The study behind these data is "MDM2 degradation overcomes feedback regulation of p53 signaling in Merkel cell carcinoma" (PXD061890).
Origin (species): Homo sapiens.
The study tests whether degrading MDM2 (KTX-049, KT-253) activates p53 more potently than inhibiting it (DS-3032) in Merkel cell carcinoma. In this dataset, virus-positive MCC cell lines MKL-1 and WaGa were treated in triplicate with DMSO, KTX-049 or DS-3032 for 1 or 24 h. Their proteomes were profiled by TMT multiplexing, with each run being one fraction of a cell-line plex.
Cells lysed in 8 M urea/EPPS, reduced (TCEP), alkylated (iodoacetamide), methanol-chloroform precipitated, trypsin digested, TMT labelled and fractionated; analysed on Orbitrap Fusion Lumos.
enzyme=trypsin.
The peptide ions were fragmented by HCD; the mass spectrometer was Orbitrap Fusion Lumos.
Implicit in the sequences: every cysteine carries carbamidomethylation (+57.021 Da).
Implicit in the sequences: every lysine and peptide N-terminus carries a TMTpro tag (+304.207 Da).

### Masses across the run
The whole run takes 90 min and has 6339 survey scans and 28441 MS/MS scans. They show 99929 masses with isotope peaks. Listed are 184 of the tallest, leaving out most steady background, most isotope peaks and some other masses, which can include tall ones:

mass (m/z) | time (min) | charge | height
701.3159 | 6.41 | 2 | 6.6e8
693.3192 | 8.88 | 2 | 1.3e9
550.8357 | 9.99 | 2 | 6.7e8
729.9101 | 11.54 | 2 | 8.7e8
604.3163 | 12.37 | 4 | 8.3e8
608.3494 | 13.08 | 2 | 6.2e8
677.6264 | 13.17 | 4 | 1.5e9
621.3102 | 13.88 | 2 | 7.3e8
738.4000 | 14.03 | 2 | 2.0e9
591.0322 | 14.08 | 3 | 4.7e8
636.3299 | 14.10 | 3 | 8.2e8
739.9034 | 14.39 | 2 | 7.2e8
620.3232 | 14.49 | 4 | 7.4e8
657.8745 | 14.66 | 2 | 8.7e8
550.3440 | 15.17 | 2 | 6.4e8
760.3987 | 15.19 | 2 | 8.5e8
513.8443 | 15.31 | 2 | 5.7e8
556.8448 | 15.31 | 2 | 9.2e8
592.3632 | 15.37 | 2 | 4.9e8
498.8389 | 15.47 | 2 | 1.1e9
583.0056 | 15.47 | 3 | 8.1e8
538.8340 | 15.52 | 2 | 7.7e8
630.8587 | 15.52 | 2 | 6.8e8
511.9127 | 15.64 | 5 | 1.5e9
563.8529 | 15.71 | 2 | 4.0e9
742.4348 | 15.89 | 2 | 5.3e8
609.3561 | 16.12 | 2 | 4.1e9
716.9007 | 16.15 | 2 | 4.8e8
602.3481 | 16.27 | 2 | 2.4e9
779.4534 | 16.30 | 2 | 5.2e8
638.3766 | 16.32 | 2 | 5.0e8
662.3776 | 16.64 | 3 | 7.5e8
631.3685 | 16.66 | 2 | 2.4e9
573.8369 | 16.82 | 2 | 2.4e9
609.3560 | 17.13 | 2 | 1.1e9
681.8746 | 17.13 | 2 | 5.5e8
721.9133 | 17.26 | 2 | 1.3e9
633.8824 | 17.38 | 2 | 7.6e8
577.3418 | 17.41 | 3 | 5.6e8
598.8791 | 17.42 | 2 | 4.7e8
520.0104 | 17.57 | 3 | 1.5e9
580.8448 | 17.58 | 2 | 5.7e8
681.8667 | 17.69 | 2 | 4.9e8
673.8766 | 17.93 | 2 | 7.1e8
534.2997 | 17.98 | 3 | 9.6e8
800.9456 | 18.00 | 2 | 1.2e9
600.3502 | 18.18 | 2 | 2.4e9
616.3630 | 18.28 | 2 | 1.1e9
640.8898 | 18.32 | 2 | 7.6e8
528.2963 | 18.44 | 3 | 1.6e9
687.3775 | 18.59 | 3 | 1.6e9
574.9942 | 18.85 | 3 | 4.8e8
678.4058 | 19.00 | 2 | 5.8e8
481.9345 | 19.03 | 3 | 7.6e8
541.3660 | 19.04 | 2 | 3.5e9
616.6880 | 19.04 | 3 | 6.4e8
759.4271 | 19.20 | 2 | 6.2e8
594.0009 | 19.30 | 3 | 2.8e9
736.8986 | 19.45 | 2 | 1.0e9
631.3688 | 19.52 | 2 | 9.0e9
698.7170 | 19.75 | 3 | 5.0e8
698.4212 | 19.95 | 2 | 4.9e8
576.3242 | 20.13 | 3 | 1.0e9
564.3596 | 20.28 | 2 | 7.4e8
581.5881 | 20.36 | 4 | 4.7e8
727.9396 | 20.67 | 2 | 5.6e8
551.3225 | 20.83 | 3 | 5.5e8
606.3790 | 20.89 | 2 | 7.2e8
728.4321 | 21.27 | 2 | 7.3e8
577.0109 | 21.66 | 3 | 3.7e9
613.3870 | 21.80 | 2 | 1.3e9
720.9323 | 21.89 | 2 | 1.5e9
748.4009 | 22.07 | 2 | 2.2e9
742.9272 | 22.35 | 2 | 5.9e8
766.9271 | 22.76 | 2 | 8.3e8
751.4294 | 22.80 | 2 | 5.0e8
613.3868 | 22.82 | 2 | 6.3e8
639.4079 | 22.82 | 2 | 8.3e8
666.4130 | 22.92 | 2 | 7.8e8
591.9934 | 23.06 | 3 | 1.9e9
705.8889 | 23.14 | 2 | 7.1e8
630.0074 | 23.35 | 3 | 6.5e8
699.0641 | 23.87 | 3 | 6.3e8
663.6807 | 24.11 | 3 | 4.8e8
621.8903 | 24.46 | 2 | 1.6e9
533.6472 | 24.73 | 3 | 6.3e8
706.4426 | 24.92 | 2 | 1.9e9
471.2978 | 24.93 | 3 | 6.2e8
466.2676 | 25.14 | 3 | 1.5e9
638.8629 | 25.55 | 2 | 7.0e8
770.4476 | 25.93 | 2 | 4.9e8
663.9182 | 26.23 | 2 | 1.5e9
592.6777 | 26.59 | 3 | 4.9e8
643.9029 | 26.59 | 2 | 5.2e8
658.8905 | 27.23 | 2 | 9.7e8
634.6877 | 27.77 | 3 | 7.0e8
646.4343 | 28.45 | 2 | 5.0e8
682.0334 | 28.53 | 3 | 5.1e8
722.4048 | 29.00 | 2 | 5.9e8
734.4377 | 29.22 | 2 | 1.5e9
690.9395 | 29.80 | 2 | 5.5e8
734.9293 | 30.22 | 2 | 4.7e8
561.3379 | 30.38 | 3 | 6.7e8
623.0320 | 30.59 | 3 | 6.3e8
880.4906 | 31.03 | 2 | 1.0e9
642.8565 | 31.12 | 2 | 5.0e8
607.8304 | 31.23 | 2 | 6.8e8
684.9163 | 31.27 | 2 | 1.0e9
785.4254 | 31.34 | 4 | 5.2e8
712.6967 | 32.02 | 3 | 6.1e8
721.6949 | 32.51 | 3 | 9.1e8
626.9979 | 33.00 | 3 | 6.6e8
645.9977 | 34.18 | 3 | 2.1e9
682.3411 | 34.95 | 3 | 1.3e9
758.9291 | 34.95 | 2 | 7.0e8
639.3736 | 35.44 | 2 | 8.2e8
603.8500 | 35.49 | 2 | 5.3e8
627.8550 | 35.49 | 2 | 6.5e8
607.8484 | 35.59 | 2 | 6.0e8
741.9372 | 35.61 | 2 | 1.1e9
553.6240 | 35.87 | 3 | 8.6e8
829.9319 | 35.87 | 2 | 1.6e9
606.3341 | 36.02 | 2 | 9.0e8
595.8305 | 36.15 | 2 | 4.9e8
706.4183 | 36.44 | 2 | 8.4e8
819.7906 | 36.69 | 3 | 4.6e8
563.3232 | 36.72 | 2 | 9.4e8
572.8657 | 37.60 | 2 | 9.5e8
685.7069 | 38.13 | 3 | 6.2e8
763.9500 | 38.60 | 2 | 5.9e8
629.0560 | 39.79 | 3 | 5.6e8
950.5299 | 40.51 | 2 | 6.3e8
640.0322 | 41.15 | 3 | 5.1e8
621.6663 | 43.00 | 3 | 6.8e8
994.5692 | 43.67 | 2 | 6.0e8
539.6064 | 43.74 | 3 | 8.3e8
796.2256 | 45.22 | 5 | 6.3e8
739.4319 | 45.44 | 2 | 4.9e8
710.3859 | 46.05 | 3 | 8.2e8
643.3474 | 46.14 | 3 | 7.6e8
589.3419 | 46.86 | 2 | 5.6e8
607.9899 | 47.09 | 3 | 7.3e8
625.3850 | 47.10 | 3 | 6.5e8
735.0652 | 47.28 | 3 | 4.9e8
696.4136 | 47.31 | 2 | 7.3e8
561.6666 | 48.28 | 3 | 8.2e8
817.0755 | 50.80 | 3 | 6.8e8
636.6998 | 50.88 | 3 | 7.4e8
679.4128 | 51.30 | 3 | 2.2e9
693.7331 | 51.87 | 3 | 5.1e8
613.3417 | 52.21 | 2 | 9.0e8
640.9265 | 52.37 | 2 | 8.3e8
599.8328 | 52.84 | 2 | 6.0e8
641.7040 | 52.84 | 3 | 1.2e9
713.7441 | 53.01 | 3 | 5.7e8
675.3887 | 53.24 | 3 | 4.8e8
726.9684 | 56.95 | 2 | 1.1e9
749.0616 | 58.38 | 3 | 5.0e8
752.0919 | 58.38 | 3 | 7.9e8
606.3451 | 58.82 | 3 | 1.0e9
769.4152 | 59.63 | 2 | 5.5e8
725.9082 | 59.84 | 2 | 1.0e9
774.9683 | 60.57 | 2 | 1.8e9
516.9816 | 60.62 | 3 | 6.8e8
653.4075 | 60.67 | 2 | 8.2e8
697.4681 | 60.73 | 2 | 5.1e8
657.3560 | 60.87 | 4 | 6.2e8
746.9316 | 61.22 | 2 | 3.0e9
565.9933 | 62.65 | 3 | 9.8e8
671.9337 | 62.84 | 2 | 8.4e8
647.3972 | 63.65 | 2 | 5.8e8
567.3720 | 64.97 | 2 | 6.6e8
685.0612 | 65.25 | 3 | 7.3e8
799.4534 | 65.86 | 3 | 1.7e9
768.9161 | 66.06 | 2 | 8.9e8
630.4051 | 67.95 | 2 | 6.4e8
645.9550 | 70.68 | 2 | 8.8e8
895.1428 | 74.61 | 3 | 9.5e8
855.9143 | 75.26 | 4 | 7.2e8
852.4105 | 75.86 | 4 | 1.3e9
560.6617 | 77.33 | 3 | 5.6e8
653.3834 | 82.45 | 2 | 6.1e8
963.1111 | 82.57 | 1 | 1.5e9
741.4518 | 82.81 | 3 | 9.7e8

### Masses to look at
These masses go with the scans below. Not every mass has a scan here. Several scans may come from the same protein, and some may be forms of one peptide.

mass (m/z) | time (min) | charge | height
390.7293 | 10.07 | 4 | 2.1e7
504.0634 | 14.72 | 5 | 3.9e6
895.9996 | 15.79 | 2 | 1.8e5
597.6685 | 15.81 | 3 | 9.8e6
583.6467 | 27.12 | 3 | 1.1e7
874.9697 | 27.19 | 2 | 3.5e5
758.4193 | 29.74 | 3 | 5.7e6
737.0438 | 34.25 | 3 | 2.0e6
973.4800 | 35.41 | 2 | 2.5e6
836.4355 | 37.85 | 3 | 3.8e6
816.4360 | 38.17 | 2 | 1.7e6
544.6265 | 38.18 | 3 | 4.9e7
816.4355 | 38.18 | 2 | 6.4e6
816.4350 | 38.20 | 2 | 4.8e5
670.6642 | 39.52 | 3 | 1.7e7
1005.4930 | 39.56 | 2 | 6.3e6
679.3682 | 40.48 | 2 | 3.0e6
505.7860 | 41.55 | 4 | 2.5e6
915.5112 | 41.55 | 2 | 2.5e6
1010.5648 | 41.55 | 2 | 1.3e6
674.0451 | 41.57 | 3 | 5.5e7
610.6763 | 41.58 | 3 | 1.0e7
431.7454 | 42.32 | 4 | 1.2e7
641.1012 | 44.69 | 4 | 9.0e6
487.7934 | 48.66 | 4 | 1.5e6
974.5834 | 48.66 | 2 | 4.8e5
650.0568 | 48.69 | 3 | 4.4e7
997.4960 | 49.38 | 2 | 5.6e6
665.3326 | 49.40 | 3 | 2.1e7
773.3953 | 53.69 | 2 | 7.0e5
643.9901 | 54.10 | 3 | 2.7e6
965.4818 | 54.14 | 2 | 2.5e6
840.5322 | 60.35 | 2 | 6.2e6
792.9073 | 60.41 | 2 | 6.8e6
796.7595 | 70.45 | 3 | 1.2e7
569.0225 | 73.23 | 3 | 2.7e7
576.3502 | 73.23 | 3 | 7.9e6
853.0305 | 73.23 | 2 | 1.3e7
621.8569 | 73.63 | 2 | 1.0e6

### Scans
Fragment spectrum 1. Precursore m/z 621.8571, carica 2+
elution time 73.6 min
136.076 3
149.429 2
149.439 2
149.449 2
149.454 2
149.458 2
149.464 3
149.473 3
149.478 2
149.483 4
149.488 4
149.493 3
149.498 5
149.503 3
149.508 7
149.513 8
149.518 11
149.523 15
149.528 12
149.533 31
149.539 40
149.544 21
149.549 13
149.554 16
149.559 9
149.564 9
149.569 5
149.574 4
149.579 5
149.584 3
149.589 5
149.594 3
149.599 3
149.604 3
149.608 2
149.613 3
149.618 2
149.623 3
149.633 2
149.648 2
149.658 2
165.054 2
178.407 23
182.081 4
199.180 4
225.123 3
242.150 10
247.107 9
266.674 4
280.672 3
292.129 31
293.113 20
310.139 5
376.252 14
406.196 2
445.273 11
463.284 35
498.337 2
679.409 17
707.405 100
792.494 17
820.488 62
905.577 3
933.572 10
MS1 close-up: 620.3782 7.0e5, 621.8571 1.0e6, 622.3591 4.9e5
Peptide matches: no confident match

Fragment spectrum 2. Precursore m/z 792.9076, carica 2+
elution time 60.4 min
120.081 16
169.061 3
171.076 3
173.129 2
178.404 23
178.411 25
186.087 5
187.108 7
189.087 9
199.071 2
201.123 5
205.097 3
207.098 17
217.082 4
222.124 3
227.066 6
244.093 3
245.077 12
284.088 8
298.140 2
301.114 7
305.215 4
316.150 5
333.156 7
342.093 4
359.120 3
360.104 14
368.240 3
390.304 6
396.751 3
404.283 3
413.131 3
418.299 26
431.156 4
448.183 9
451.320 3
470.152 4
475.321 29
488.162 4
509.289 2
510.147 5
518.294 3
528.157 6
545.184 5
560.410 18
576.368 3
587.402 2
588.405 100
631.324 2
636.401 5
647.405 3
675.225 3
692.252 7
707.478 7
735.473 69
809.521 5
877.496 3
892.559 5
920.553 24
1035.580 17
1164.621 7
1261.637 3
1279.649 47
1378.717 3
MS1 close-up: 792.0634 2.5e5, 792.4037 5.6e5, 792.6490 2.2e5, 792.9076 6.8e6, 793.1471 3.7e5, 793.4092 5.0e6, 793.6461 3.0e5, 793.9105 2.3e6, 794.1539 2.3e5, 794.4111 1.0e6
Peptide matches:
1) IGIFGQDEDVTS | 0.99
Protein: Sarcoplasmic/endoplasmic reticulum calcium ATPase 2 (ATP2A2, P16615)
Ion assignments: Imm-F 120.08; int(VT-CO) 173.13; int(GQ) 186.09; y2-H2O 189.09; int(VT) 201.12; int(FG) 205.10; y2 207.10; int(DE-CO) 217.08; int(DE-H2O) 227.07; int(QD) 244.09; int(DE) 245.08; int(DVT-H2O) 298.14; int(GQD) 301.11; tag ion 305.22; int(DVT) 316.15; int(FGQ) 333.16; int(DED-H2O) 342.09; int(DED) 360.10; a1 390.30; b1 418.30; int(FGQD) 448.18; b2 475.32; int(QDED) 488.16; a3 560.41; b3 588.41; a4 707.48; b4 735.47; a6 892.56; b6 920.55; b7 1035.58; b8 1164.62; b9-H2O 1261.64; b9 1279.65; b10 1378.72

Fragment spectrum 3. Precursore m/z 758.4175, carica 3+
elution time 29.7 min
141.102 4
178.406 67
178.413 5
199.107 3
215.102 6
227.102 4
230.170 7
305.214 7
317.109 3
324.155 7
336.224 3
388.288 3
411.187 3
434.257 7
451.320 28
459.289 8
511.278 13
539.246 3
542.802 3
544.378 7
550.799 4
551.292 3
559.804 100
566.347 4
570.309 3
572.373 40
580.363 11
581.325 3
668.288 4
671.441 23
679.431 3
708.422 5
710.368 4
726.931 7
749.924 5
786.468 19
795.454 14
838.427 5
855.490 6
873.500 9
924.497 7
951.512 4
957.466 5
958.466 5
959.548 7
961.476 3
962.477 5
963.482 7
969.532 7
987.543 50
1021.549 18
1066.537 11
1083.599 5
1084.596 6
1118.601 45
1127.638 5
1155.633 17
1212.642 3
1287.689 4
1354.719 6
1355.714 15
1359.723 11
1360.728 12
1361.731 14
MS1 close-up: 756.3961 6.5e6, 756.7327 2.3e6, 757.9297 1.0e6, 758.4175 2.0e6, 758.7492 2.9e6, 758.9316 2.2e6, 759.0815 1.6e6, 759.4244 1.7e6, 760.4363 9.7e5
Peptide matches:
1) PGLVDSNPAPPESQEK | 0.99
Protein: Cytochrome c oxidase copper chaperone (COX17, Q14061)
Ion assignments: int(PE-CO) 199.11; int(VD) 215.10; int(PE) 227.10; tag ion 305.21; int(DSN) 317.11; int(PPE) 324.16; int(PPES) 411.19; y1 451.32; b2 459.29; y6²⁺ 511.28; int(PPESQ) 539.25; a3 544.38; y7-H2O²⁺ 550.80; y7-NH3²⁺ 551.29; y7²⁺ 559.80; b3 572.37; y2 580.36; int(PPESQE) 668.29; b4 671.44; y3 708.42; b5 786.47; y4 795.45; b6-H2O 855.49; b6 873.50; y5 924.50; a7 959.55; b7-H2O 969.53; b7 987.54; y6 1021.55; b8 1084.60; y7 1118.60; a9 1127.64; b9 1155.63
Apparently also in the isolation window: EFEQIDK/2 at m/z 758.93, with y2 566.35; b2 581.33; y3 679.43; b3 710.37; b4 838.43; b5 951.51; b6 1066.54; y6 1083.60

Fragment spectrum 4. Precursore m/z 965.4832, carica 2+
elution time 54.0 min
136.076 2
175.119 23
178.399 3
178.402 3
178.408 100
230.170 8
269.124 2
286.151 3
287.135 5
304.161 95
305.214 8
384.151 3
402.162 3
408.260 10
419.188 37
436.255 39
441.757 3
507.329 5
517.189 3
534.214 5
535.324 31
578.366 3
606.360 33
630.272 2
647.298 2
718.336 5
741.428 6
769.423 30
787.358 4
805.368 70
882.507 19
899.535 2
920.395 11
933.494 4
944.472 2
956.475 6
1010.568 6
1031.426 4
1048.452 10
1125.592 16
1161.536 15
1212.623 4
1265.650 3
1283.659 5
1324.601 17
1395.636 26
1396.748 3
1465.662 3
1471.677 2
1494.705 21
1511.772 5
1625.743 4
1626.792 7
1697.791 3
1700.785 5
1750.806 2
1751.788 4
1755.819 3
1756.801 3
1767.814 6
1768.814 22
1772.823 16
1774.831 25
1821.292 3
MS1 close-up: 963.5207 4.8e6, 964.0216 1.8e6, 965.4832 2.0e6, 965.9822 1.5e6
Peptide matches:
1) MVAYLQDSALDDER | 0.99
Protein: GRB10-interacting GYF protein 2 (GIGYF2, Q6Y7W6)
Ion assignments: Imm-Y 136.08; y1 175.12; y2-H2O 286.15; y2-NH3 287.14; y2 304.16; tag ion 305.21; y3-NH3 402.16; a1 408.26; y3 419.19; b1 436.26; a2 507.33; y4-NH3 517.19; y4 534.21; b2 535.32; a3 578.37; b3 606.36; y5-NH3 630.27; y5 647.30; y6 718.34; a4 741.43; b4 769.42; y7-H2O 787.36; y7 805.37; b5 882.51; y8 920.40; p-H2O²⁺ 956.48; b6 1010.57; y9-NH3 1031.43; y9 1048.45; b7 1125.59; y10 1161.54; b8 1212.62; b9-H2O 1265.65; b9 1283.66; y11 1324.60; y12 1395.64; b10 1396.75; y13 1494.71; b11 1511.77; b12 1626.79

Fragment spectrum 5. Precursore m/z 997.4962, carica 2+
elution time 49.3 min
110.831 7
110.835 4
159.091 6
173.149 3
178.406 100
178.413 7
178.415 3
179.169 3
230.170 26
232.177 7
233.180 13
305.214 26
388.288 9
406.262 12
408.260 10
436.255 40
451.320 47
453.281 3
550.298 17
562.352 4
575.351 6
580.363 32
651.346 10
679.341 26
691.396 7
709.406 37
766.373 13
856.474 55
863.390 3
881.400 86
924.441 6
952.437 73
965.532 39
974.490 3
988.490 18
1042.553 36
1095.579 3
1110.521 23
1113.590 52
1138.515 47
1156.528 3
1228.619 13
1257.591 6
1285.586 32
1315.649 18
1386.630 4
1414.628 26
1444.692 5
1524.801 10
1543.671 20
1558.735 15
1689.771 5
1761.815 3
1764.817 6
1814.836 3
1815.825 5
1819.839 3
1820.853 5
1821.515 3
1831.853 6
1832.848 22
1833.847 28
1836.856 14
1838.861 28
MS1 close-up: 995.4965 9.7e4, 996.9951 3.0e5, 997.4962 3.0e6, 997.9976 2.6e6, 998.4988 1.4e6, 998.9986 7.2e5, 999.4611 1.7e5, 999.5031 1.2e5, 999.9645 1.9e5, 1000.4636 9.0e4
Peptide matches:
1) MNESDAWFEEK | 0.99
Protein: Sorting nexin-2 (SNX2, O60749)
Ion assignments: Imm-W 159.09; tag ion 305.21; a1 408.26; b1 436.26; y1 451.32; b2 550.30; y2-H2O 562.35; y2 580.36; a3 651.35; b3 679.34; y3-H2O 691.40; y3 709.41; b4 766.37; y4 856.47; b5-H2O 863.39; b5 881.40; a6 924.44; b6 952.44; p-H2O²⁺ 988.49; y5 1042.55; y6-H2O 1095.58; a7 1110.52; y6 1113.59; b7 1138.52; y7 1228.62; a8 1257.59; b8 1285.59; y8 1315.65; a9 1386.63; b9 1414.63; y9 1444.69; b10 1543.67; y10 1558.74

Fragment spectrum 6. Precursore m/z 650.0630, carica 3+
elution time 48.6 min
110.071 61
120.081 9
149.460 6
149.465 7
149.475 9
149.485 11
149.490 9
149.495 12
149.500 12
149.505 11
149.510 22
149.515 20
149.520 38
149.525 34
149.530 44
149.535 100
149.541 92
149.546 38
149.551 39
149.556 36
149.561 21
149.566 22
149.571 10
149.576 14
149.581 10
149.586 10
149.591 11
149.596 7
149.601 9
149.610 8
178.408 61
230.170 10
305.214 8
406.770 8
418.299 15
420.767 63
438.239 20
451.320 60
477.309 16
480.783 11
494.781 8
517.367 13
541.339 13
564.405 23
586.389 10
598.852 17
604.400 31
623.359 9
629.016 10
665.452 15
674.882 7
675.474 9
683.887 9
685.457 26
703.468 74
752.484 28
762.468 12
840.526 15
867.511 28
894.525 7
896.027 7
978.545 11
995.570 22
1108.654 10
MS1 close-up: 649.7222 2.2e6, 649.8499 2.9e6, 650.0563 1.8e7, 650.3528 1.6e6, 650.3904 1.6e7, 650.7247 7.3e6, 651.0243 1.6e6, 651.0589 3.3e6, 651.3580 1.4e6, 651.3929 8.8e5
Peptide matches:
1) IVSVHLQDSTLK | 0.99
Protein: Biotin--protein ligase (HLCS, P50747)
Ion assignments: Imm-H 110.07; tag ion 305.21; b1 418.30; b5²⁺ 420.77; y1 451.32; b6²⁺ 477.31; b2 517.37; b7²⁺ 541.34; y2 564.41; b3-H2O 586.39; b8²⁺ 598.85; b3 604.40; y8²⁺ 623.36; y3 665.45; a4 675.47; b10-H2O²⁺ 683.89; b4-H2O 685.46; b4 703.47; y4 752.48; b5 840.53; y5 867.51; y6-NH3 978.55; y6 995.57; y7 1108.65

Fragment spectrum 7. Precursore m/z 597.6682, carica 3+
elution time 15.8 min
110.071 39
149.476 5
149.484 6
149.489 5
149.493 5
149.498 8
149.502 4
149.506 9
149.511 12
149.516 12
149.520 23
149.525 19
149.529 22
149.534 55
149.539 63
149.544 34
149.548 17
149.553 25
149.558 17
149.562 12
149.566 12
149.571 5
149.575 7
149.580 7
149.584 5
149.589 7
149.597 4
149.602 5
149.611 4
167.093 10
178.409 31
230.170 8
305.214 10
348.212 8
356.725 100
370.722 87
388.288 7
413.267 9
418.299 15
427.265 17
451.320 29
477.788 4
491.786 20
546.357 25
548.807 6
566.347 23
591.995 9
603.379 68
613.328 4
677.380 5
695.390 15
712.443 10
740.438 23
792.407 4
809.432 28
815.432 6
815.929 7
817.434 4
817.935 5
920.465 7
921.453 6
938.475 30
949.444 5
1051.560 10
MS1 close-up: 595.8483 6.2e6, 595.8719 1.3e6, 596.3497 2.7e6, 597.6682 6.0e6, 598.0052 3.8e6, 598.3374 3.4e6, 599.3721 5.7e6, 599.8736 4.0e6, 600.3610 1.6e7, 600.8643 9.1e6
Peptide matches:
1) LQGHLENEDK | 0.99
Protein: Biotin--protein ligase (HLCS, P50747)
Ion assignments: Imm-H 110.07; tag ion 305.21; b4²⁺ 370.72; b1 418.30; b5²⁺ 427.27; y1 451.32; b6²⁺ 491.79; b2 546.36; b7²⁺ 548.81; y2 566.35; p-NH3³⁺ 592.00; b3 603.38; b8²⁺ 613.33; y3-H2O 677.38; y3 695.39; a4 712.44; b4 740.44; y4-NH3 792.41; y4 809.43; y5-H2O 920.47; y5-NH3 921.45; y5 938.48; y6 1051.56

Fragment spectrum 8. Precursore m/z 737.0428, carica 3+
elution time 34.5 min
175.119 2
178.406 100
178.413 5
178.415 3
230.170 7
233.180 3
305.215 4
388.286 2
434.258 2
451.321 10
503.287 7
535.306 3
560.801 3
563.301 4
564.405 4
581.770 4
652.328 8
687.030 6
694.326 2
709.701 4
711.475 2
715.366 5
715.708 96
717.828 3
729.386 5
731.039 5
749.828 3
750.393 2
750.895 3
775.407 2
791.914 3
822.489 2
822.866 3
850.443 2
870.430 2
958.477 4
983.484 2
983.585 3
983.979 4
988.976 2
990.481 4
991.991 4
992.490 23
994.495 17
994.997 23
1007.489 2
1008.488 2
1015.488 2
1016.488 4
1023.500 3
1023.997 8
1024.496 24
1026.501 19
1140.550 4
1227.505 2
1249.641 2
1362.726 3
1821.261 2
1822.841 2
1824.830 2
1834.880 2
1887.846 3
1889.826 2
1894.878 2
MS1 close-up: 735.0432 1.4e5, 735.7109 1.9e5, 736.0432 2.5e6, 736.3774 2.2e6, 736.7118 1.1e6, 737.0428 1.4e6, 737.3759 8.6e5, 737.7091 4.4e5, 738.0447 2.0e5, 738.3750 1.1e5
Peptide matches:
1) EEM[Oxidation]HLEDSANFIK and a sodium ion in place of a proton (+21.982 Da), position not fixed by the fragments | 0.40
2) other | 0.60
Protein: Sarcoplasmic/endoplasmic reticulum calcium ATPase 2 (ATP2A2, P16615), if the peptide is right
Ion assignments: tag ion 305.22; b1 434.26; y1 451.32; a2 535.31; y7²⁺ 560.80; b2 563.30; y2 564.41; y3 711.48; p-CH4SO³⁺ 715.71; p-H2O³⁺ 731.04; b10²⁺ 749.83; y10²⁺ 750.39; y10²⁺ 13C 750.90; y6 983.59; y8 1249.64; y9 1362.73

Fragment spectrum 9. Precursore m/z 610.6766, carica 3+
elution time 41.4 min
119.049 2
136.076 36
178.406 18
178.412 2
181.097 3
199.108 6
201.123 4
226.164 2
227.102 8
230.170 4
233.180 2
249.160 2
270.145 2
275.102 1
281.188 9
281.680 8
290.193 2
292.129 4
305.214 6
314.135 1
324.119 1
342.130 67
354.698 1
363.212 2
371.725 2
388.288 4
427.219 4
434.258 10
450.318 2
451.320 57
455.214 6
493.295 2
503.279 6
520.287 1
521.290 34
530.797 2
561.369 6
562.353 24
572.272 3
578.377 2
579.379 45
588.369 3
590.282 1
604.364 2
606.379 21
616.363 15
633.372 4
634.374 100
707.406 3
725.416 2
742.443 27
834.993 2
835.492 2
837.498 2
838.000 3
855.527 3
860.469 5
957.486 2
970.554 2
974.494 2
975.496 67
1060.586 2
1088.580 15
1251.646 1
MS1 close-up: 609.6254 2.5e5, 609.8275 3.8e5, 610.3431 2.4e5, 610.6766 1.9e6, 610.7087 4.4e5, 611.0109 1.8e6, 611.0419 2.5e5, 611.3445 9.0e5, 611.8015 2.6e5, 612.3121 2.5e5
Peptide matches:
1) ESIPEDLYQK | 0.99
Protein: Biotin--protein ligase (HLCS, P50747)
Ion assignments: Imm-Y 136.08; int(PE-CO) 199.11; int(SI) 201.12; y1²⁺ 226.16; int(PE) 227.10; y2-NH3²⁺ 281.68; y2²⁺ 290.19; int(YQ) 292.13; tag ion 305.21; int(PED-H2O) 324.12; int(PED) 342.13; y3-NH3²⁺ 363.21; y3²⁺ 371.73; int(SIPE) 427.22; b1 434.26; y1 451.32; int(IPED) 455.21; a2 493.30; b2-H2O 503.28; b2 521.29; y2-H2O 561.37; y2-NH3 562.35; y2 579.38; a3 606.38; b3-H2O 616.36; b3 634.37; y3-NH3 725.42; y3 742.44; y4 855.53; b5 860.47; b6-H2O 957.49; y5 970.55; b6 975.50; a7 1060.59; b7 1088.58; b8 1251.65

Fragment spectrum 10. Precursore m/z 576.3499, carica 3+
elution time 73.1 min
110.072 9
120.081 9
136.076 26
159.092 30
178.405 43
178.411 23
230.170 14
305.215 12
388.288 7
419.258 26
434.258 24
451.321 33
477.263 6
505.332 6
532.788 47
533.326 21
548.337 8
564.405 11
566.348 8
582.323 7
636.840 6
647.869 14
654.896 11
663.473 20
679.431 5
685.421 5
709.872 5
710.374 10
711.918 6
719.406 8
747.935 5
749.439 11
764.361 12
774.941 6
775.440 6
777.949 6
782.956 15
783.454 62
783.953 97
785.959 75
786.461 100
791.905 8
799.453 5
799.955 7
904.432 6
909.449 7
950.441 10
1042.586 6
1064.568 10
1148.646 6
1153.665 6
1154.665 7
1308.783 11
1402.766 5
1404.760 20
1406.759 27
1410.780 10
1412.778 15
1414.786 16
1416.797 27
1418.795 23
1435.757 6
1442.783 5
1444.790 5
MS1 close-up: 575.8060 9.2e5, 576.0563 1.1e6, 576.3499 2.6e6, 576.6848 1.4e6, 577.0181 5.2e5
Peptide matches:
1) NPQAVLDVLK, carrying a sodium ion in place of a proton (+21.982 Da) at an undetermined site | 0.35
2) other | 0.65
Protein: Serine/threonine-protein kinase PAK 2 (PAK2, Q13177) (or a close relative), if the peptide is right
Ion assignments: tag ion 305.22; b1 419.26; y1 451.32; y2 564.41; y9²⁺ 654.90; y3 663.47; y4-NH3 783.45; b7 1064.57; y9 1308.78

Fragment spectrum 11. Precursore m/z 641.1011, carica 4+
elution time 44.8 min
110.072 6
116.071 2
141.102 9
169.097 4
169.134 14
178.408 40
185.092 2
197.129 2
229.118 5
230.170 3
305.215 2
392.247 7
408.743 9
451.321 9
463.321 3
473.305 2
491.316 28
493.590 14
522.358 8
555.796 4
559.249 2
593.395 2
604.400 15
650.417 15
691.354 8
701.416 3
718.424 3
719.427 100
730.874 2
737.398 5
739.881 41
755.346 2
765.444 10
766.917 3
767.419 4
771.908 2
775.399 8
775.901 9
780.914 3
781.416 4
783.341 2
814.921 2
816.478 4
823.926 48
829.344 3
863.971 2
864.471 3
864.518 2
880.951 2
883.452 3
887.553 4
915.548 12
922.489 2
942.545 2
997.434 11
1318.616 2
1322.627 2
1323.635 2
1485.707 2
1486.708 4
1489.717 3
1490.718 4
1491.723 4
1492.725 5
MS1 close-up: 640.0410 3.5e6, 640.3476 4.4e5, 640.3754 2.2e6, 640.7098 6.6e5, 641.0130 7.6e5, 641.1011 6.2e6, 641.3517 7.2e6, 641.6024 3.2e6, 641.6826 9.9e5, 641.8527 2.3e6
Peptide matches:
1) SVIDPVPAPVGDSHVDGAAK with a sodium ion in place of a proton (+21.982 Da); the site is not settled | 0.90
Protein: Serine/threonine-protein kinase PAK 2 (PAK2, Q13177)
Ion assignments: Imm-H 110.07; int(PA-CO) 141.10; int(PA) 169.10; int(PV-CO) 169.13; int(PV) 197.13; int(ID) 229.12; tag ion 305.22; b1 392.25; y1 451.32; a2 463.32; b2-H2O 473.31; b2 491.32; y12³⁺ 493.59; y2 522.36; int(PAPVGD[Cation:Na]) 559.25; y3 593.40; b3 604.40; y4 650.42; y11²⁺ 691.35; b4-H2O 701.42; b4 719.43; y12-H2O²⁺ 730.87; y12²⁺ 739.88; y5 765.44; y13²⁺ 775.40; y13²⁺ 13C 775.90; y14-H2O²⁺ 814.92; b5 816.48; y14²⁺ 823.93; y6 864.52; a6 887.55; b6 915.55

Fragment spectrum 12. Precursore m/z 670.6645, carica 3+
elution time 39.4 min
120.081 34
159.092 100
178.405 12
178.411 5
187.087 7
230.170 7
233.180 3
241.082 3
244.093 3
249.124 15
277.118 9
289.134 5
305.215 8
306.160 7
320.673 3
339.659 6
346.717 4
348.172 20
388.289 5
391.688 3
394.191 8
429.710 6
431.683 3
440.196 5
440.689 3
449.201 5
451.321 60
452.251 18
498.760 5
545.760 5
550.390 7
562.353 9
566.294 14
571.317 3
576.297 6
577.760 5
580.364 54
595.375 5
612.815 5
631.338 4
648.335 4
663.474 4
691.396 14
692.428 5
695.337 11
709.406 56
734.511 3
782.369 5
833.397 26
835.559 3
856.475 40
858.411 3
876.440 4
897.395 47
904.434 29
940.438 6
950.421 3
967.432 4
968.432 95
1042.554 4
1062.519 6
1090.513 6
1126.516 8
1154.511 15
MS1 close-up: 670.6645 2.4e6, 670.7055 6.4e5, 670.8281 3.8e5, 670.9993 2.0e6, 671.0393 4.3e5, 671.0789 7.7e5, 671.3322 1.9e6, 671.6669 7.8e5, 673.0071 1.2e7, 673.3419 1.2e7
Compared with scan 5, the neutral mass is about 15.99 Da heavier. Shared peaks include scan 5's y1, y2, y3, y4 and y5. Moved by the same mass: scan 5's b1 to 452.25, b2 to 566.29, b3 to 695.34, b4 to 782.37, b5 to 897.40.
Peptide matches:
1) M[Oxidation]NESDAWFEEK | 0.99
Protein: Sorting nexin-2 (SNX2, O60749)
Ion assignments: Imm-F 120.08; Imm-W 159.09; int(NE) 244.09; int(FE-CO) 249.12; int(FE) 277.12; tag ion 305.22; y1 451.32; b1 452.25; y2-H2O 562.35; b2 566.29; y2 580.36; b3-CH4SO 631.34; y3-H2O 691.40; b3 695.34; y3 709.41; b4 782.37; b5-CH4SO 833.40; y4 856.48; b5 897.40; b6-CH4SO 904.43; a6 940.44; b6-H2O 950.42; b6 968.43; y5 1042.55; b7-CH4SO 1090.51; a7 1126.52; b7 1154.51

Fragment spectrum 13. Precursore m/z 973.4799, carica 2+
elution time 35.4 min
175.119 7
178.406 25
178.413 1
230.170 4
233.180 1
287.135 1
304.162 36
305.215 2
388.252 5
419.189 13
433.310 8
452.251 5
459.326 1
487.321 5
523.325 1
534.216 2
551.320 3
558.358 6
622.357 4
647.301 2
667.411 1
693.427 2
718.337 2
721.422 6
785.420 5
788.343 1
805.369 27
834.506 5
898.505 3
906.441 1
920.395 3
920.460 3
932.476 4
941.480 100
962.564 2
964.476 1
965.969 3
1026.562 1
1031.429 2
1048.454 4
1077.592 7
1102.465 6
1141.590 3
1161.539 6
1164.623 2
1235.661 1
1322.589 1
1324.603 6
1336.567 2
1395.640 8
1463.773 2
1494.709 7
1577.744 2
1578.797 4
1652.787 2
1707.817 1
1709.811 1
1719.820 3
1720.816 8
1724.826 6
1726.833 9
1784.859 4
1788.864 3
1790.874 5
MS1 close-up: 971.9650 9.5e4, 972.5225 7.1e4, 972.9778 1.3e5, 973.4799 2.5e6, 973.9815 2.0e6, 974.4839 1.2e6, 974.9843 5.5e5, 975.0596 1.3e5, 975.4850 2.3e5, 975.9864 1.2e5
Against scan 4, this peptide measures about 15.99 Da heavier. Recurring here: scan 4's y6, y7, y8, y9, y10, y11, y12 and y13. Shifted by that mass: scan 4's b1 to 452.25, b2 to 551.32, b3 to 622.36, b4 to 785.42, b5 to 898.51.
Peptide matches:
1) M[Oxidation]VAYLQDSALDDER | 0.99
Protein: GRB10-interacting GYF protein 2 (GIGYF2, Q6Y7W6)
Ion assignments: y1 175.12; y2-NH3 287.14; y2 304.16; tag ion 305.22; y3 419.19; b1 452.25; b2-CH4SO 487.32; a2 523.33; y4 534.22; b2 551.32; b3-CH4SO 558.36; b3 622.36; y5 647.30; y6 718.34; b4-CH4SO 721.42; b4 785.42; y7-NH3 788.34; y7 805.37; b5-CH4SO 834.51; b5 898.51; y8 920.40; p-CH4SO²⁺ 941.48; b6-CH4SO 962.56; p-H2O²⁺ 964.48; b6 1026.56; y9-NH3 1031.43; y9 1048.45; b7-CH4SO 1077.59; b7 1141.59; y10 1161.54; b8-CH4SO 1164.62; b9-CH4SO 1235.66; y11 1324.60; y12 1395.64; b11-CH4SO 1463.77; y13 1494.71; b12-CH4SO 1578.80

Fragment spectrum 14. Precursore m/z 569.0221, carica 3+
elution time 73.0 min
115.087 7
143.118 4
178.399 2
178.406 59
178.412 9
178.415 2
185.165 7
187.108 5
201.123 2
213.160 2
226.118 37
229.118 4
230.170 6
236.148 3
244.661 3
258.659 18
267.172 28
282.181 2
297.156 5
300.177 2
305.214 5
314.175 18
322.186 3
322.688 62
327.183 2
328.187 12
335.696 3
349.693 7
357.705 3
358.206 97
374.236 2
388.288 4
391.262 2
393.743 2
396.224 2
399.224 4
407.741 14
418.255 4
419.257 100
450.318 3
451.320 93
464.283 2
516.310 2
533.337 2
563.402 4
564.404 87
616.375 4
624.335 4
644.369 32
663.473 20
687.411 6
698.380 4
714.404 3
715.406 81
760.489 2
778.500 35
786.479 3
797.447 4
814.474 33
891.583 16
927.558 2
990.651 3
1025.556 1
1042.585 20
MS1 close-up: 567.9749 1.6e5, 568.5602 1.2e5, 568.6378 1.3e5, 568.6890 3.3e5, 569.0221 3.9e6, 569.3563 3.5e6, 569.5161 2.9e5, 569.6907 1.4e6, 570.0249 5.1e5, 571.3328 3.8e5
Peptide matches:
1) NPQAVLDVLK | 0.99
Protein: Serine/threonine-protein kinase PAK 2 (PAK2, Q13177) (or a close relative)
Ion assignments: int(VL-CO) 185.17; int(LD-CO) 201.12; int(VL) 213.16; int(PQ) 226.12; int(LD) 229.12; int(PQA) 297.16; tag ion 305.21; int(VLD) 328.19; a1 391.26; int(PQAV) 396.22; int(AVLD) 399.22; b1 419.26; y1 451.32; b2 516.31; y2 564.40; a3 616.38; int(PQAVLD) 624.34; b3 644.37; y3 663.47; a4 687.41; b4-NH3 698.38; b4 715.41; y4-H2O 760.49; y4 778.50; a5 786.48; b5-NH3 797.45; b5 814.47; y5 891.58; b6 927.56; y6 990.65; b7-NH3 1025.56; b7 1042.59

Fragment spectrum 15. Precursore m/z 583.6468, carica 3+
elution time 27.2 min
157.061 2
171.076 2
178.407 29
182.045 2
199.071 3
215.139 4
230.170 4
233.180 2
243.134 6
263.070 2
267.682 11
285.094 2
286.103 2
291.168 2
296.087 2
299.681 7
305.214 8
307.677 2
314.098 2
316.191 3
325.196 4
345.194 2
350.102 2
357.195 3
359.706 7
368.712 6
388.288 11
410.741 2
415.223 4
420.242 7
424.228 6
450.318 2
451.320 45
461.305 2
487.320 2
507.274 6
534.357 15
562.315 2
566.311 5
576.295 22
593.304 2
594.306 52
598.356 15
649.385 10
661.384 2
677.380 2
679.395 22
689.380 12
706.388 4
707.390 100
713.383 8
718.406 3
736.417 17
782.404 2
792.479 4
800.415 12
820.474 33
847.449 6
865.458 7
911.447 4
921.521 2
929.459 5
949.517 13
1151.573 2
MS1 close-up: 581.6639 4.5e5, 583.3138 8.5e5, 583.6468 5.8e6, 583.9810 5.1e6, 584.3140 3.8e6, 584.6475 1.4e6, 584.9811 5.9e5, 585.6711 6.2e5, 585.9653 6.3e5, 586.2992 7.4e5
Peptide matches:
1) DSSLLESDM[Oxidation]K | 0.99
Protein: Nuclear valosin-containing protein-like (NVL, O15381)
Ion assignments: int(LE-CO) 215.14; int(LE) 243.13; int(DM[Oxidation]) 263.07; y2-CH4SO²⁺ 267.68; y2-NH3²⁺ 291.17; y2²⁺ 299.68; tag ion 305.21; y3-CH4SO²⁺ 325.20; int(SDM[Oxidation]) 350.10; y3²⁺ 357.20; b1 420.24; y1 451.32; b2 507.27; y2-CH4SO 534.36; p-CH4SO³⁺ 562.32; a3 566.31; b3-H2O 576.30; b3 594.31; y2 598.36; y3-CH4SO 649.39; a4 679.40; b4-H2O 689.38; b4 707.39; y3 713.38; y4-CH4SO 736.42; y4-H2O 782.40; a5 792.48; y4 800.42; b5 820.47; y5-CH4SO 865.46; y5-H2O 911.45; a6 921.52; y5 929.46; b6 949.52; b8 1151.57

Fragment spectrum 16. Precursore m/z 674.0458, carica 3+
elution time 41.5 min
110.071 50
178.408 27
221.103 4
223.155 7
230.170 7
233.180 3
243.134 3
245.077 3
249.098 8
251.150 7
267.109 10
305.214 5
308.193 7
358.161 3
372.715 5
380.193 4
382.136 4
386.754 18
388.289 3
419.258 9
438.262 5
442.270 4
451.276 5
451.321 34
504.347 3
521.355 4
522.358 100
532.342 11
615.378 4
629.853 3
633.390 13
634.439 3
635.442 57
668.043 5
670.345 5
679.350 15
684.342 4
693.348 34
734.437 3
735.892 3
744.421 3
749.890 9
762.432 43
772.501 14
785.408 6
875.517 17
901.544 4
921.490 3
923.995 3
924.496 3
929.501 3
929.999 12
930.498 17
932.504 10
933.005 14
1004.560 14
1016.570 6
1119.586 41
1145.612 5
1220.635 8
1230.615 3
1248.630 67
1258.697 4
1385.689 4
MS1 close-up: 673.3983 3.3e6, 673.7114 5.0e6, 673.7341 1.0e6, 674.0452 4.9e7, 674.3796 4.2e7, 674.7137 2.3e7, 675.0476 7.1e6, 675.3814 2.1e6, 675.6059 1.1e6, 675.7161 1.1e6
Peptide matches:
1) NLTELEDEHLAK | 0.99
Protein: Nuclear valosin-containing protein-like (NVL, O15381)
Ion assignments: Imm-H 110.07; int(HL-CO) 223.16; int(EL) 243.13; int(ED) 245.08; int(EH-H2O) 249.10; int(HL) 251.15; int(EH) 267.11; tag ion 305.21; int(LED) 358.16; int(EHL) 380.19; int(DEH) 382.14; y4²⁺ 386.75; b1 419.26; y5-H2O²⁺ 442.27; y5²⁺ 451.28; y1 451.32; a2 504.35; y2 522.36; b2 532.34; b3-H2O 615.38; y8²⁺ 629.85; b3 633.39; y3 635.44; p-H2O³⁺ 668.04; b9-H2O²⁺ 684.34; b9²⁺ 693.35; a4 734.44; y10-H2O²⁺ 735.89; b4-H2O 744.42; b10²⁺ 749.89; b4 762.43; y4 772.50; b11²⁺ 785.41; b5 875.52; y5 901.54; b6 1004.56; y6 1016.57; b7 1119.59; y7 1145.61; a8 1220.64; b8-H2O 1230.62; b8 1248.63; y8 1258.70; b9 1385.69

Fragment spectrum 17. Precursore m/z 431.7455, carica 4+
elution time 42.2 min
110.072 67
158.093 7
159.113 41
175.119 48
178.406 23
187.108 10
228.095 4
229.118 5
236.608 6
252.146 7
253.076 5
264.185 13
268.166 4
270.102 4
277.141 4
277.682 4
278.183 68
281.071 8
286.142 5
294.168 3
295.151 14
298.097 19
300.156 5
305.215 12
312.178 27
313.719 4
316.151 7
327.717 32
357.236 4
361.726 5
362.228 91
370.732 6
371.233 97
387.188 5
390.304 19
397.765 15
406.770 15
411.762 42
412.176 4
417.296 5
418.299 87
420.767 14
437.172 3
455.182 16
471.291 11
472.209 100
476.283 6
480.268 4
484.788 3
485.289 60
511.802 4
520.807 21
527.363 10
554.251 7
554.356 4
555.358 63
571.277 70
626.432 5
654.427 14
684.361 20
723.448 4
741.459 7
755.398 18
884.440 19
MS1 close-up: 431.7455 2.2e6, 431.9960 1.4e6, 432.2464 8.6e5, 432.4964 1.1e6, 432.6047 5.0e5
Peptide matches:
1) LHVSVEALVCHR | 0.99
Protein: Sorting nexin-2 (SNX2, O60749)
Ion assignments: Imm-H 110.07; y1-NH3 158.09; int(VS-CO) 159.11; y1 175.12; int(VS) 187.11; y3-NH3²⁺ 228.10; int(VE) 229.12; y3²⁺ 236.61; int(CH-CO) 270.10; b2²⁺ 278.18; y4²⁺ 286.14; y2-H2O 294.17; y2-NH3 295.15; int(CH) 298.10; int(VEA) 300.16; tag ion 305.22; y2 312.18; int(SVE) 316.15; b3²⁺ 327.72; b4-H2O²⁺ 362.23; b4²⁺ 371.23; int(SVEA) 387.19; a1 390.30; b5-H2O²⁺ 411.76; b1 418.30; b5²⁺ 420.77; y3-NH3 455.18; y3 472.21; b6-H2O²⁺ 476.28; b6²⁺ 485.29; b7-H2O²⁺ 511.80; b7²⁺ 520.81; a2 527.36; y4-NH3 554.25; b2 555.36; y4 571.28; a3 626.43; b3 654.43; y5 684.36; b4-H2O 723.45; b4 741.46; y6 755.40; y7 884.44

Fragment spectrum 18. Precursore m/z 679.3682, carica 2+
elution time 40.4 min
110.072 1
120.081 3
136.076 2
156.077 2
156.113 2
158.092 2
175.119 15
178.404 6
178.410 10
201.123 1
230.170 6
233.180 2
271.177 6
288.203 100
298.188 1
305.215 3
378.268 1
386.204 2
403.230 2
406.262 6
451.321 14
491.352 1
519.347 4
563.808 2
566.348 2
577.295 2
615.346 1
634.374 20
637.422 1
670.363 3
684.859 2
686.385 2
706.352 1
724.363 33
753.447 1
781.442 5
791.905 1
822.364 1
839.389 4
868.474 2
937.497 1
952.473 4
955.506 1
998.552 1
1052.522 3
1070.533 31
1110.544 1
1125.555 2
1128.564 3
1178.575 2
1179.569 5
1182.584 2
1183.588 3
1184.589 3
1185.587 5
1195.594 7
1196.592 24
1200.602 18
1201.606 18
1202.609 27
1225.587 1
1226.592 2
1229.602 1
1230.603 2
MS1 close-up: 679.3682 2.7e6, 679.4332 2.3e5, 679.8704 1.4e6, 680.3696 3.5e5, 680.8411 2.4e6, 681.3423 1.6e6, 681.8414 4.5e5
Peptide matches:
1) TIDFSSDLR | 0.99
Protein: Serine/threonine-protein kinase LATS1 (LATS1, O95835)
Ion assignments: Imm-F 120.08; y1-NH3 158.09; y1 175.12; y2-NH3 271.18; y2 288.20; tag ion 305.22; a1 378.27; y3-NH3 386.20; y3 403.23; b1 406.26; a2 491.35; b2 519.35; y5 577.30; b3 634.37; p-H2O²⁺ 670.36; y6-H2O 706.35; y6 724.36; a4 753.45; b4 781.44; y7-NH3 822.36; y7 839.39; b5 868.47; b6-H2O 937.50; y8 952.47; b6 955.51; b7-H2O 1052.52; b7 1070.53

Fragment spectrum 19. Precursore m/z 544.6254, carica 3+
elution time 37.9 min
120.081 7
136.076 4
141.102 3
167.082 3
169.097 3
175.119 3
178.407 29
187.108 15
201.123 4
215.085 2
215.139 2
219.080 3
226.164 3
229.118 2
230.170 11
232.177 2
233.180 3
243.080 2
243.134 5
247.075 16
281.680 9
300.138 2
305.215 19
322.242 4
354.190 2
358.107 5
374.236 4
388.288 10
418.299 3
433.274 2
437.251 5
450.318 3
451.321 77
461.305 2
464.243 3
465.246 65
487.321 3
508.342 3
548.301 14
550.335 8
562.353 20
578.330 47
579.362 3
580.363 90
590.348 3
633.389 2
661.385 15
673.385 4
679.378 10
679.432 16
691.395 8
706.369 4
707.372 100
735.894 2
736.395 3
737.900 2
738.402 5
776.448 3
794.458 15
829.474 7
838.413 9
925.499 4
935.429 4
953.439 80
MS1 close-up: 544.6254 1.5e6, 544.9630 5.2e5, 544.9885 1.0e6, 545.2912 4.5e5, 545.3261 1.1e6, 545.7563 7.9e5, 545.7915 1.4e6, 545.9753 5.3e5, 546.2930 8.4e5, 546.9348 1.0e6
Peptide matches:
1) CLEMDVEK | 0.99
Protein: Serine/threonine-protein kinase PAK 2 (PAK2, Q13177) (or a close relative)
Ion assignments: int(VE-CO) 201.12; int(LE-CO) 215.14; int(MD-CO) 219.08; y1²⁺ 226.16; int(VE) 229.12; int(LE) 243.13; int(MD) 247.08; y2-H2O²⁺ 281.68; tag ion 305.22; a1 437.25; y1 451.32; b1 465.25; a2 550.34; y2-H2O 562.35; b2 578.33; y2 580.36; a3 679.38; y3 679.43; b3 707.37; y4-H2O 776.45; y4 794.46; b4 838.41; y5 925.50; b5-H2O 935.43; b5 953.44

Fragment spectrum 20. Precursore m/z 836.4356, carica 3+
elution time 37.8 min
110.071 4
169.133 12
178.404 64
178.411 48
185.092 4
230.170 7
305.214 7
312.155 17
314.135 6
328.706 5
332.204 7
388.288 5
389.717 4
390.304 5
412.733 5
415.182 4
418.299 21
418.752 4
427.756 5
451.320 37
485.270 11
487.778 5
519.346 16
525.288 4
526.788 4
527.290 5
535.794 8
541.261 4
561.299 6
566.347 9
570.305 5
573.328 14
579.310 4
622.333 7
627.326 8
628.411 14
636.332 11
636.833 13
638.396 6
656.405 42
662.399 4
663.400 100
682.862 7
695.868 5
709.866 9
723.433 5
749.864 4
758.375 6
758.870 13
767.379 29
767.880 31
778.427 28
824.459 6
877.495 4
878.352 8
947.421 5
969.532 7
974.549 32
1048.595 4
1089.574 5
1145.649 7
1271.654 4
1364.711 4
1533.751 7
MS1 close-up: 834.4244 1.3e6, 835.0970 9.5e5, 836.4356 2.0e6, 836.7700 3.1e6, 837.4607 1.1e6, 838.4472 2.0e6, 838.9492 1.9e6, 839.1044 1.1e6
Peptide matches:
1) ITHPTDTSNFDPVDPDK | 0.99
Protein: Serine/threonine-protein kinase LATS1 (LATS1, O95835)
Ion assignments: Imm-H 110.07; tag ion 305.21; int(DPV) 312.16; int(PTD) 314.14; b3²⁺ 328.71; y3²⁺ 332.20; y4²⁺ 389.72; a1 390.30; int(PTDT) 415.18; b1 418.30; b5-H2O²⁺ 418.75; b5²⁺ 427.76; y1 451.32; b6²⁺ 485.27; y6²⁺ 487.78; b2 519.35; b7-H2O²⁺ 526.79; b7-H2O²⁺ 13C 527.29; b7²⁺ 535.79; y2 566.35; b8-H2O²⁺ 570.31; b8²⁺ 579.31; b9-H2O²⁺ 627.33; a3 628.41; b9²⁺ 636.33; b9²⁺ 13C 636.83; b3-H2O 638.40; b3 656.41; y3 663.40; b10²⁺ 709.87; b11-H2O²⁺ 758.38; b11-NH3²⁺ 758.87; b11²⁺ 767.38; b11²⁺ 13C 767.88; y4 778.43; y5 877.50; b6 969.53; y6 974.55; y7 1089.57; b9 1271.65; b11 1533.75
Apparently also in the isolation window: IPHGDPQSLDPPEVSNAK/3 at m/z 837.12, with y4 723.43; b5 824.46; y7 1048.60; y8 1145.65; b10 1364.71

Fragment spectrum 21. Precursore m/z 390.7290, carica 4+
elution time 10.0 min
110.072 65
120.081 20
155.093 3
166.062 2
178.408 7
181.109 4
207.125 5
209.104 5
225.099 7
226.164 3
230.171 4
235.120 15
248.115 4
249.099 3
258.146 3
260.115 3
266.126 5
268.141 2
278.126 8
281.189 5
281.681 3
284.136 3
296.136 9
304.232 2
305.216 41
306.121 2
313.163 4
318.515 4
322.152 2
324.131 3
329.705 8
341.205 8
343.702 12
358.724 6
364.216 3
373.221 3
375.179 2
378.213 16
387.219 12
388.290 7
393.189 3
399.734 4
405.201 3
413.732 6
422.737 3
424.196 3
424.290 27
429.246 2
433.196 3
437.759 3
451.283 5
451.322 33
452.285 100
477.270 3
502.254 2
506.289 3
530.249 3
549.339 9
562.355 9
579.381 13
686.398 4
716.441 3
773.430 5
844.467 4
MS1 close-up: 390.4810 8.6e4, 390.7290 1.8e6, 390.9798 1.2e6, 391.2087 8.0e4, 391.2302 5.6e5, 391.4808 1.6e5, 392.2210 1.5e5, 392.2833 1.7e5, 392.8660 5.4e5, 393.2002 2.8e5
Peptide matches:
1) FPHSAHQK | 0.99
Protein: Large ribosomal subunit protein eL14 (RPL14, P50914)
Ion assignments: Imm-H 110.07; Imm-F 120.08; int(AH-CO) 181.11; int(PH-CO) 207.13; int(AH) 209.10; int(HS) 225.10; y1²⁺ 226.16; int(PH) 235.12; int(HQ) 266.13; int(HSA-H2O) 278.13; y2-NH3²⁺ 281.68; int(HSA) 296.14; tag ion 305.22; int(PHS) 322.15; b3²⁺ 343.70; y3²⁺ 358.72; b4-H2O²⁺ 378.21; b4²⁺ 387.22; int(PHSA) 393.19; b5-H2O²⁺ 413.73; b5²⁺ 422.74; int(SAHQ) 424.20; a1 424.29; y5-NH3²⁺ 429.25; int(HSAH) 433.20; y5²⁺ 437.76; y1 451.32; b1 452.29; y6²⁺ 506.29; int(PHSAH) 530.25; b2 549.34; y2-NH3 562.36; y2 579.38; b3 686.40; y3 716.44; b4 773.43; b5 844.47

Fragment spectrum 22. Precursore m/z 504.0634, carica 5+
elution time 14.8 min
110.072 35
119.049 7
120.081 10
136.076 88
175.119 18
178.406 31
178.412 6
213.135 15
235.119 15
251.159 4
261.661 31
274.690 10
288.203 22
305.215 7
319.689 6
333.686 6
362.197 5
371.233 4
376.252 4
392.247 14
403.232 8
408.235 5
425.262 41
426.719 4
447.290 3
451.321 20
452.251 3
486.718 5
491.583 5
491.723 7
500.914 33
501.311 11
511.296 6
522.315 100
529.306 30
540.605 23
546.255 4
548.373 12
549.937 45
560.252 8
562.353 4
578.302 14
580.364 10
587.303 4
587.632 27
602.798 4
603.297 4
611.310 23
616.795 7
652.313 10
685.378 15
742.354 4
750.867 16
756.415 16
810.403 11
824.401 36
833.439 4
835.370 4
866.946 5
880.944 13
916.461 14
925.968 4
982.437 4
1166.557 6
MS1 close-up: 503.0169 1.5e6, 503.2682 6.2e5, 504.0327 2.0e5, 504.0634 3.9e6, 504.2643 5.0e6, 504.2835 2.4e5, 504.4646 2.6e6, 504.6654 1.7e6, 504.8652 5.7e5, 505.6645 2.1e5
Peptide matches:
1) SHHGEHERPEFIAYPHLR | 0.99
Protein: Cytochrome c oxidase subunit 6A1, mitochondrial (COX6A1, P12074)
Ion assignments: Imm-H 110.07; Imm-F 120.08; Imm-Y 136.08; y1 175.12; y3²⁺ 213.14; int(PH) 235.12; y4²⁺ 261.66; y2 288.20; tag ion 305.22; b3²⁺ 333.69; b4²⁺ 362.20; b1 392.25; y3-NH3 408.24; y3 425.26; b5²⁺ 426.72; b10³⁺ 500.91; a2 501.31; b2-H2O 511.30; y4 522.32; b2 529.31; b11³⁺ 549.94; b12³⁺ 587.63; b13³⁺ 611.31; y5 685.38; b10-NH3²⁺ 742.35; b10²⁺ 750.87; y6 756.42; b11²⁺ 824.40; b12²⁺ 880.94; b13²⁺ 916.46; y15²⁺ 925.97

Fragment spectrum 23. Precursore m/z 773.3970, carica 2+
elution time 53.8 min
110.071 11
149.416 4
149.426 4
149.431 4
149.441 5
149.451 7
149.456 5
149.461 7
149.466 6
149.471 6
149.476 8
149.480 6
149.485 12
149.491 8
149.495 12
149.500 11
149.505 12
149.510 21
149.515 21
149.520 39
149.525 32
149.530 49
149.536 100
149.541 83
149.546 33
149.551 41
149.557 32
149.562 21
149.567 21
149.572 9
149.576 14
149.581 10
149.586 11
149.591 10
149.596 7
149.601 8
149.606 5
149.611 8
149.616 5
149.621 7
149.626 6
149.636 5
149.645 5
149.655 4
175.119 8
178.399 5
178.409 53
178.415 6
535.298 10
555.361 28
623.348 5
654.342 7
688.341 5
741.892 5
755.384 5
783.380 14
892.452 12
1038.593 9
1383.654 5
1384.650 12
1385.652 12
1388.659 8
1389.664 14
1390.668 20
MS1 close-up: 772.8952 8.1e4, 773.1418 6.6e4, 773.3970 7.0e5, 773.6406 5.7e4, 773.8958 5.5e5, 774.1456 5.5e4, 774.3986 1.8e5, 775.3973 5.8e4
Peptide matches:
1) SFDEVEGVFGR | 0.90
Protein: GRB10-interacting GYF protein 2 (GIGYF2, Q6Y7W6)
Ion assignments: y1 175.12; y5 535.30; b3 654.34; a4 755.38; b4 783.38; y8 892.45

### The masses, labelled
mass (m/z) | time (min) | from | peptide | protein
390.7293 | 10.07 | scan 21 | FPHSAHQK | RPL14
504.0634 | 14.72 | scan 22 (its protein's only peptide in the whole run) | SHHGEHERPEFIAYPHLR | COX6A1 (rests on one peptide)
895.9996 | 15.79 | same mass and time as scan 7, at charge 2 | LQGHLENEDK | HLCS
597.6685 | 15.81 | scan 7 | LQGHLENEDK | HLCS
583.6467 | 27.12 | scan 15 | DSSLLESDM[Oxidation]K | NVL
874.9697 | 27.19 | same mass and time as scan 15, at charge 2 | DSSLLESDM[Oxidation]K | NVL
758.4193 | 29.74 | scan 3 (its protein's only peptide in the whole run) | PGLVDSNPAPPESQEK | COX17 (rests on one peptide)
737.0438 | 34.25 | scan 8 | EEM[Oxidation]HLEDSANFIK plus a sodium ion in place of a proton (+21.982 Da), site not determined (only a guess) | ATP2A2, if the peptide is right
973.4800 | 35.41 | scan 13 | M[Oxidation]VAYLQDSALDDER | GIGYF2
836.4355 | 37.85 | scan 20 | ITHPTDTSNFDPVDPDK | LATS1
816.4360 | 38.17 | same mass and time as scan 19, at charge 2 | CLEMDVEK | PAK2 (or a close relative)
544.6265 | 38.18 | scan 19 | CLEMDVEK | PAK2 (or a close relative)
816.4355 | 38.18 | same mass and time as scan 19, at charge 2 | CLEMDVEK | PAK2 (or a close relative)
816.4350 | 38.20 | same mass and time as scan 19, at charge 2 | CLEMDVEK | PAK2 (or a close relative)
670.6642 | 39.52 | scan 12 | M[Oxidation]NESDAWFEEK | SNX2
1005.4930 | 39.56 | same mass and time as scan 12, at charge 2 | M[Oxidation]NESDAWFEEK | SNX2
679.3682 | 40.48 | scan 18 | TIDFSSDLR | LATS1
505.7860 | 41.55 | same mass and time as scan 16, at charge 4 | NLTELEDEHLAK | NVL
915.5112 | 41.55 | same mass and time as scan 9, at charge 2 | ESIPEDLYQK | HLCS
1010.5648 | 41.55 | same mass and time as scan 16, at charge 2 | NLTELEDEHLAK | NVL
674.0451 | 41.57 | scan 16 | NLTELEDEHLAK | NVL
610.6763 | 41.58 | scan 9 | ESIPEDLYQK | HLCS
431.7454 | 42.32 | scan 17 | LHVSVEALVCHR | SNX2
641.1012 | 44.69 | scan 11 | SVIDPVPAPVGDSHVDGAAK with a sodium ion in place of a proton (+21.982 Da) (unlocalised) | PAK2
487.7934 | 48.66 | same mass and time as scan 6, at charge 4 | IVSVHLQDSTLK | HLCS
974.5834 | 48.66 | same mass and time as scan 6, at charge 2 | IVSVHLQDSTLK | HLCS
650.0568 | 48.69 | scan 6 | IVSVHLQDSTLK | HLCS
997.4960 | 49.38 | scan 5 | MNESDAWFEEK | SNX2
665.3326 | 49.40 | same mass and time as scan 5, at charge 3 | MNESDAWFEEK | SNX2
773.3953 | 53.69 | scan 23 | SFDEVEGVFGR | GIGYF2
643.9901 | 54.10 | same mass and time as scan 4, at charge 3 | MVAYLQDSALDDER | GIGYF2
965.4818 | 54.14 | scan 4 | MVAYLQDSALDDER | GIGYF2
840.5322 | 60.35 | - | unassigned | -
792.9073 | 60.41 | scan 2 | IGIFGQDEDVTS | ATP2A2
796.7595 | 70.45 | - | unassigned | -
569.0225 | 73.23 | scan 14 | NPQAVLDVLK | PAK2 (or a close relative)
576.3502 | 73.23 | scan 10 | NPQAVLDVLK plus a sodium ion in place of a proton (+21.982 Da), site not determined (only a guess) | PAK2 (or a close relative), if the peptide is right
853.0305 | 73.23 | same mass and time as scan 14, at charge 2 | NPQAVLDVLK | PAK2 (or a close relative)
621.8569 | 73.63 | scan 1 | unassigned | -

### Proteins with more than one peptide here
- Scans 4, 13 and 23: 2 peptides of GRB10-interacting GYF protein 2 (GIGYF2, Q6Y7W6). These scans cover residues 139-149 and 498-511 of its 1299 residues.
- Scans 5, 12 and 17: 2 peptides of Sorting nexin-2 (SNX2, O60749). These scans cover residues 299-309 and 323-334 of its 519 residues.
- Scans 6, 7 and 9: 3 peptides of Biotin--protein ligase (HLCS, P50747). These scans cover residues 16-27, 223-232 and 303-312 of its 726 residues.
- Scans 11, 14 and 19: 3 peptides of Serine/threonine-protein kinase PAK 2 (PAK2, Q13177). These scans cover residues 119-128, 197-216 and 480-487 of its 524 residues. 2 of the peptides could also come from a close relative. Scan 10 may belong here too.
- Scans 15 and 16: 2 peptides of Nuclear valosin-containing protein-like (NVL, O15381). These scans cover residues 74-85 and 209-218 of its 856 residues.
- Scans 18 and 20: 2 peptides of Serine/threonine-protein kinase LATS1 (LATS1, O95835). These scans cover residues 1012-1020 and 1030-1046 of its 1130 residues.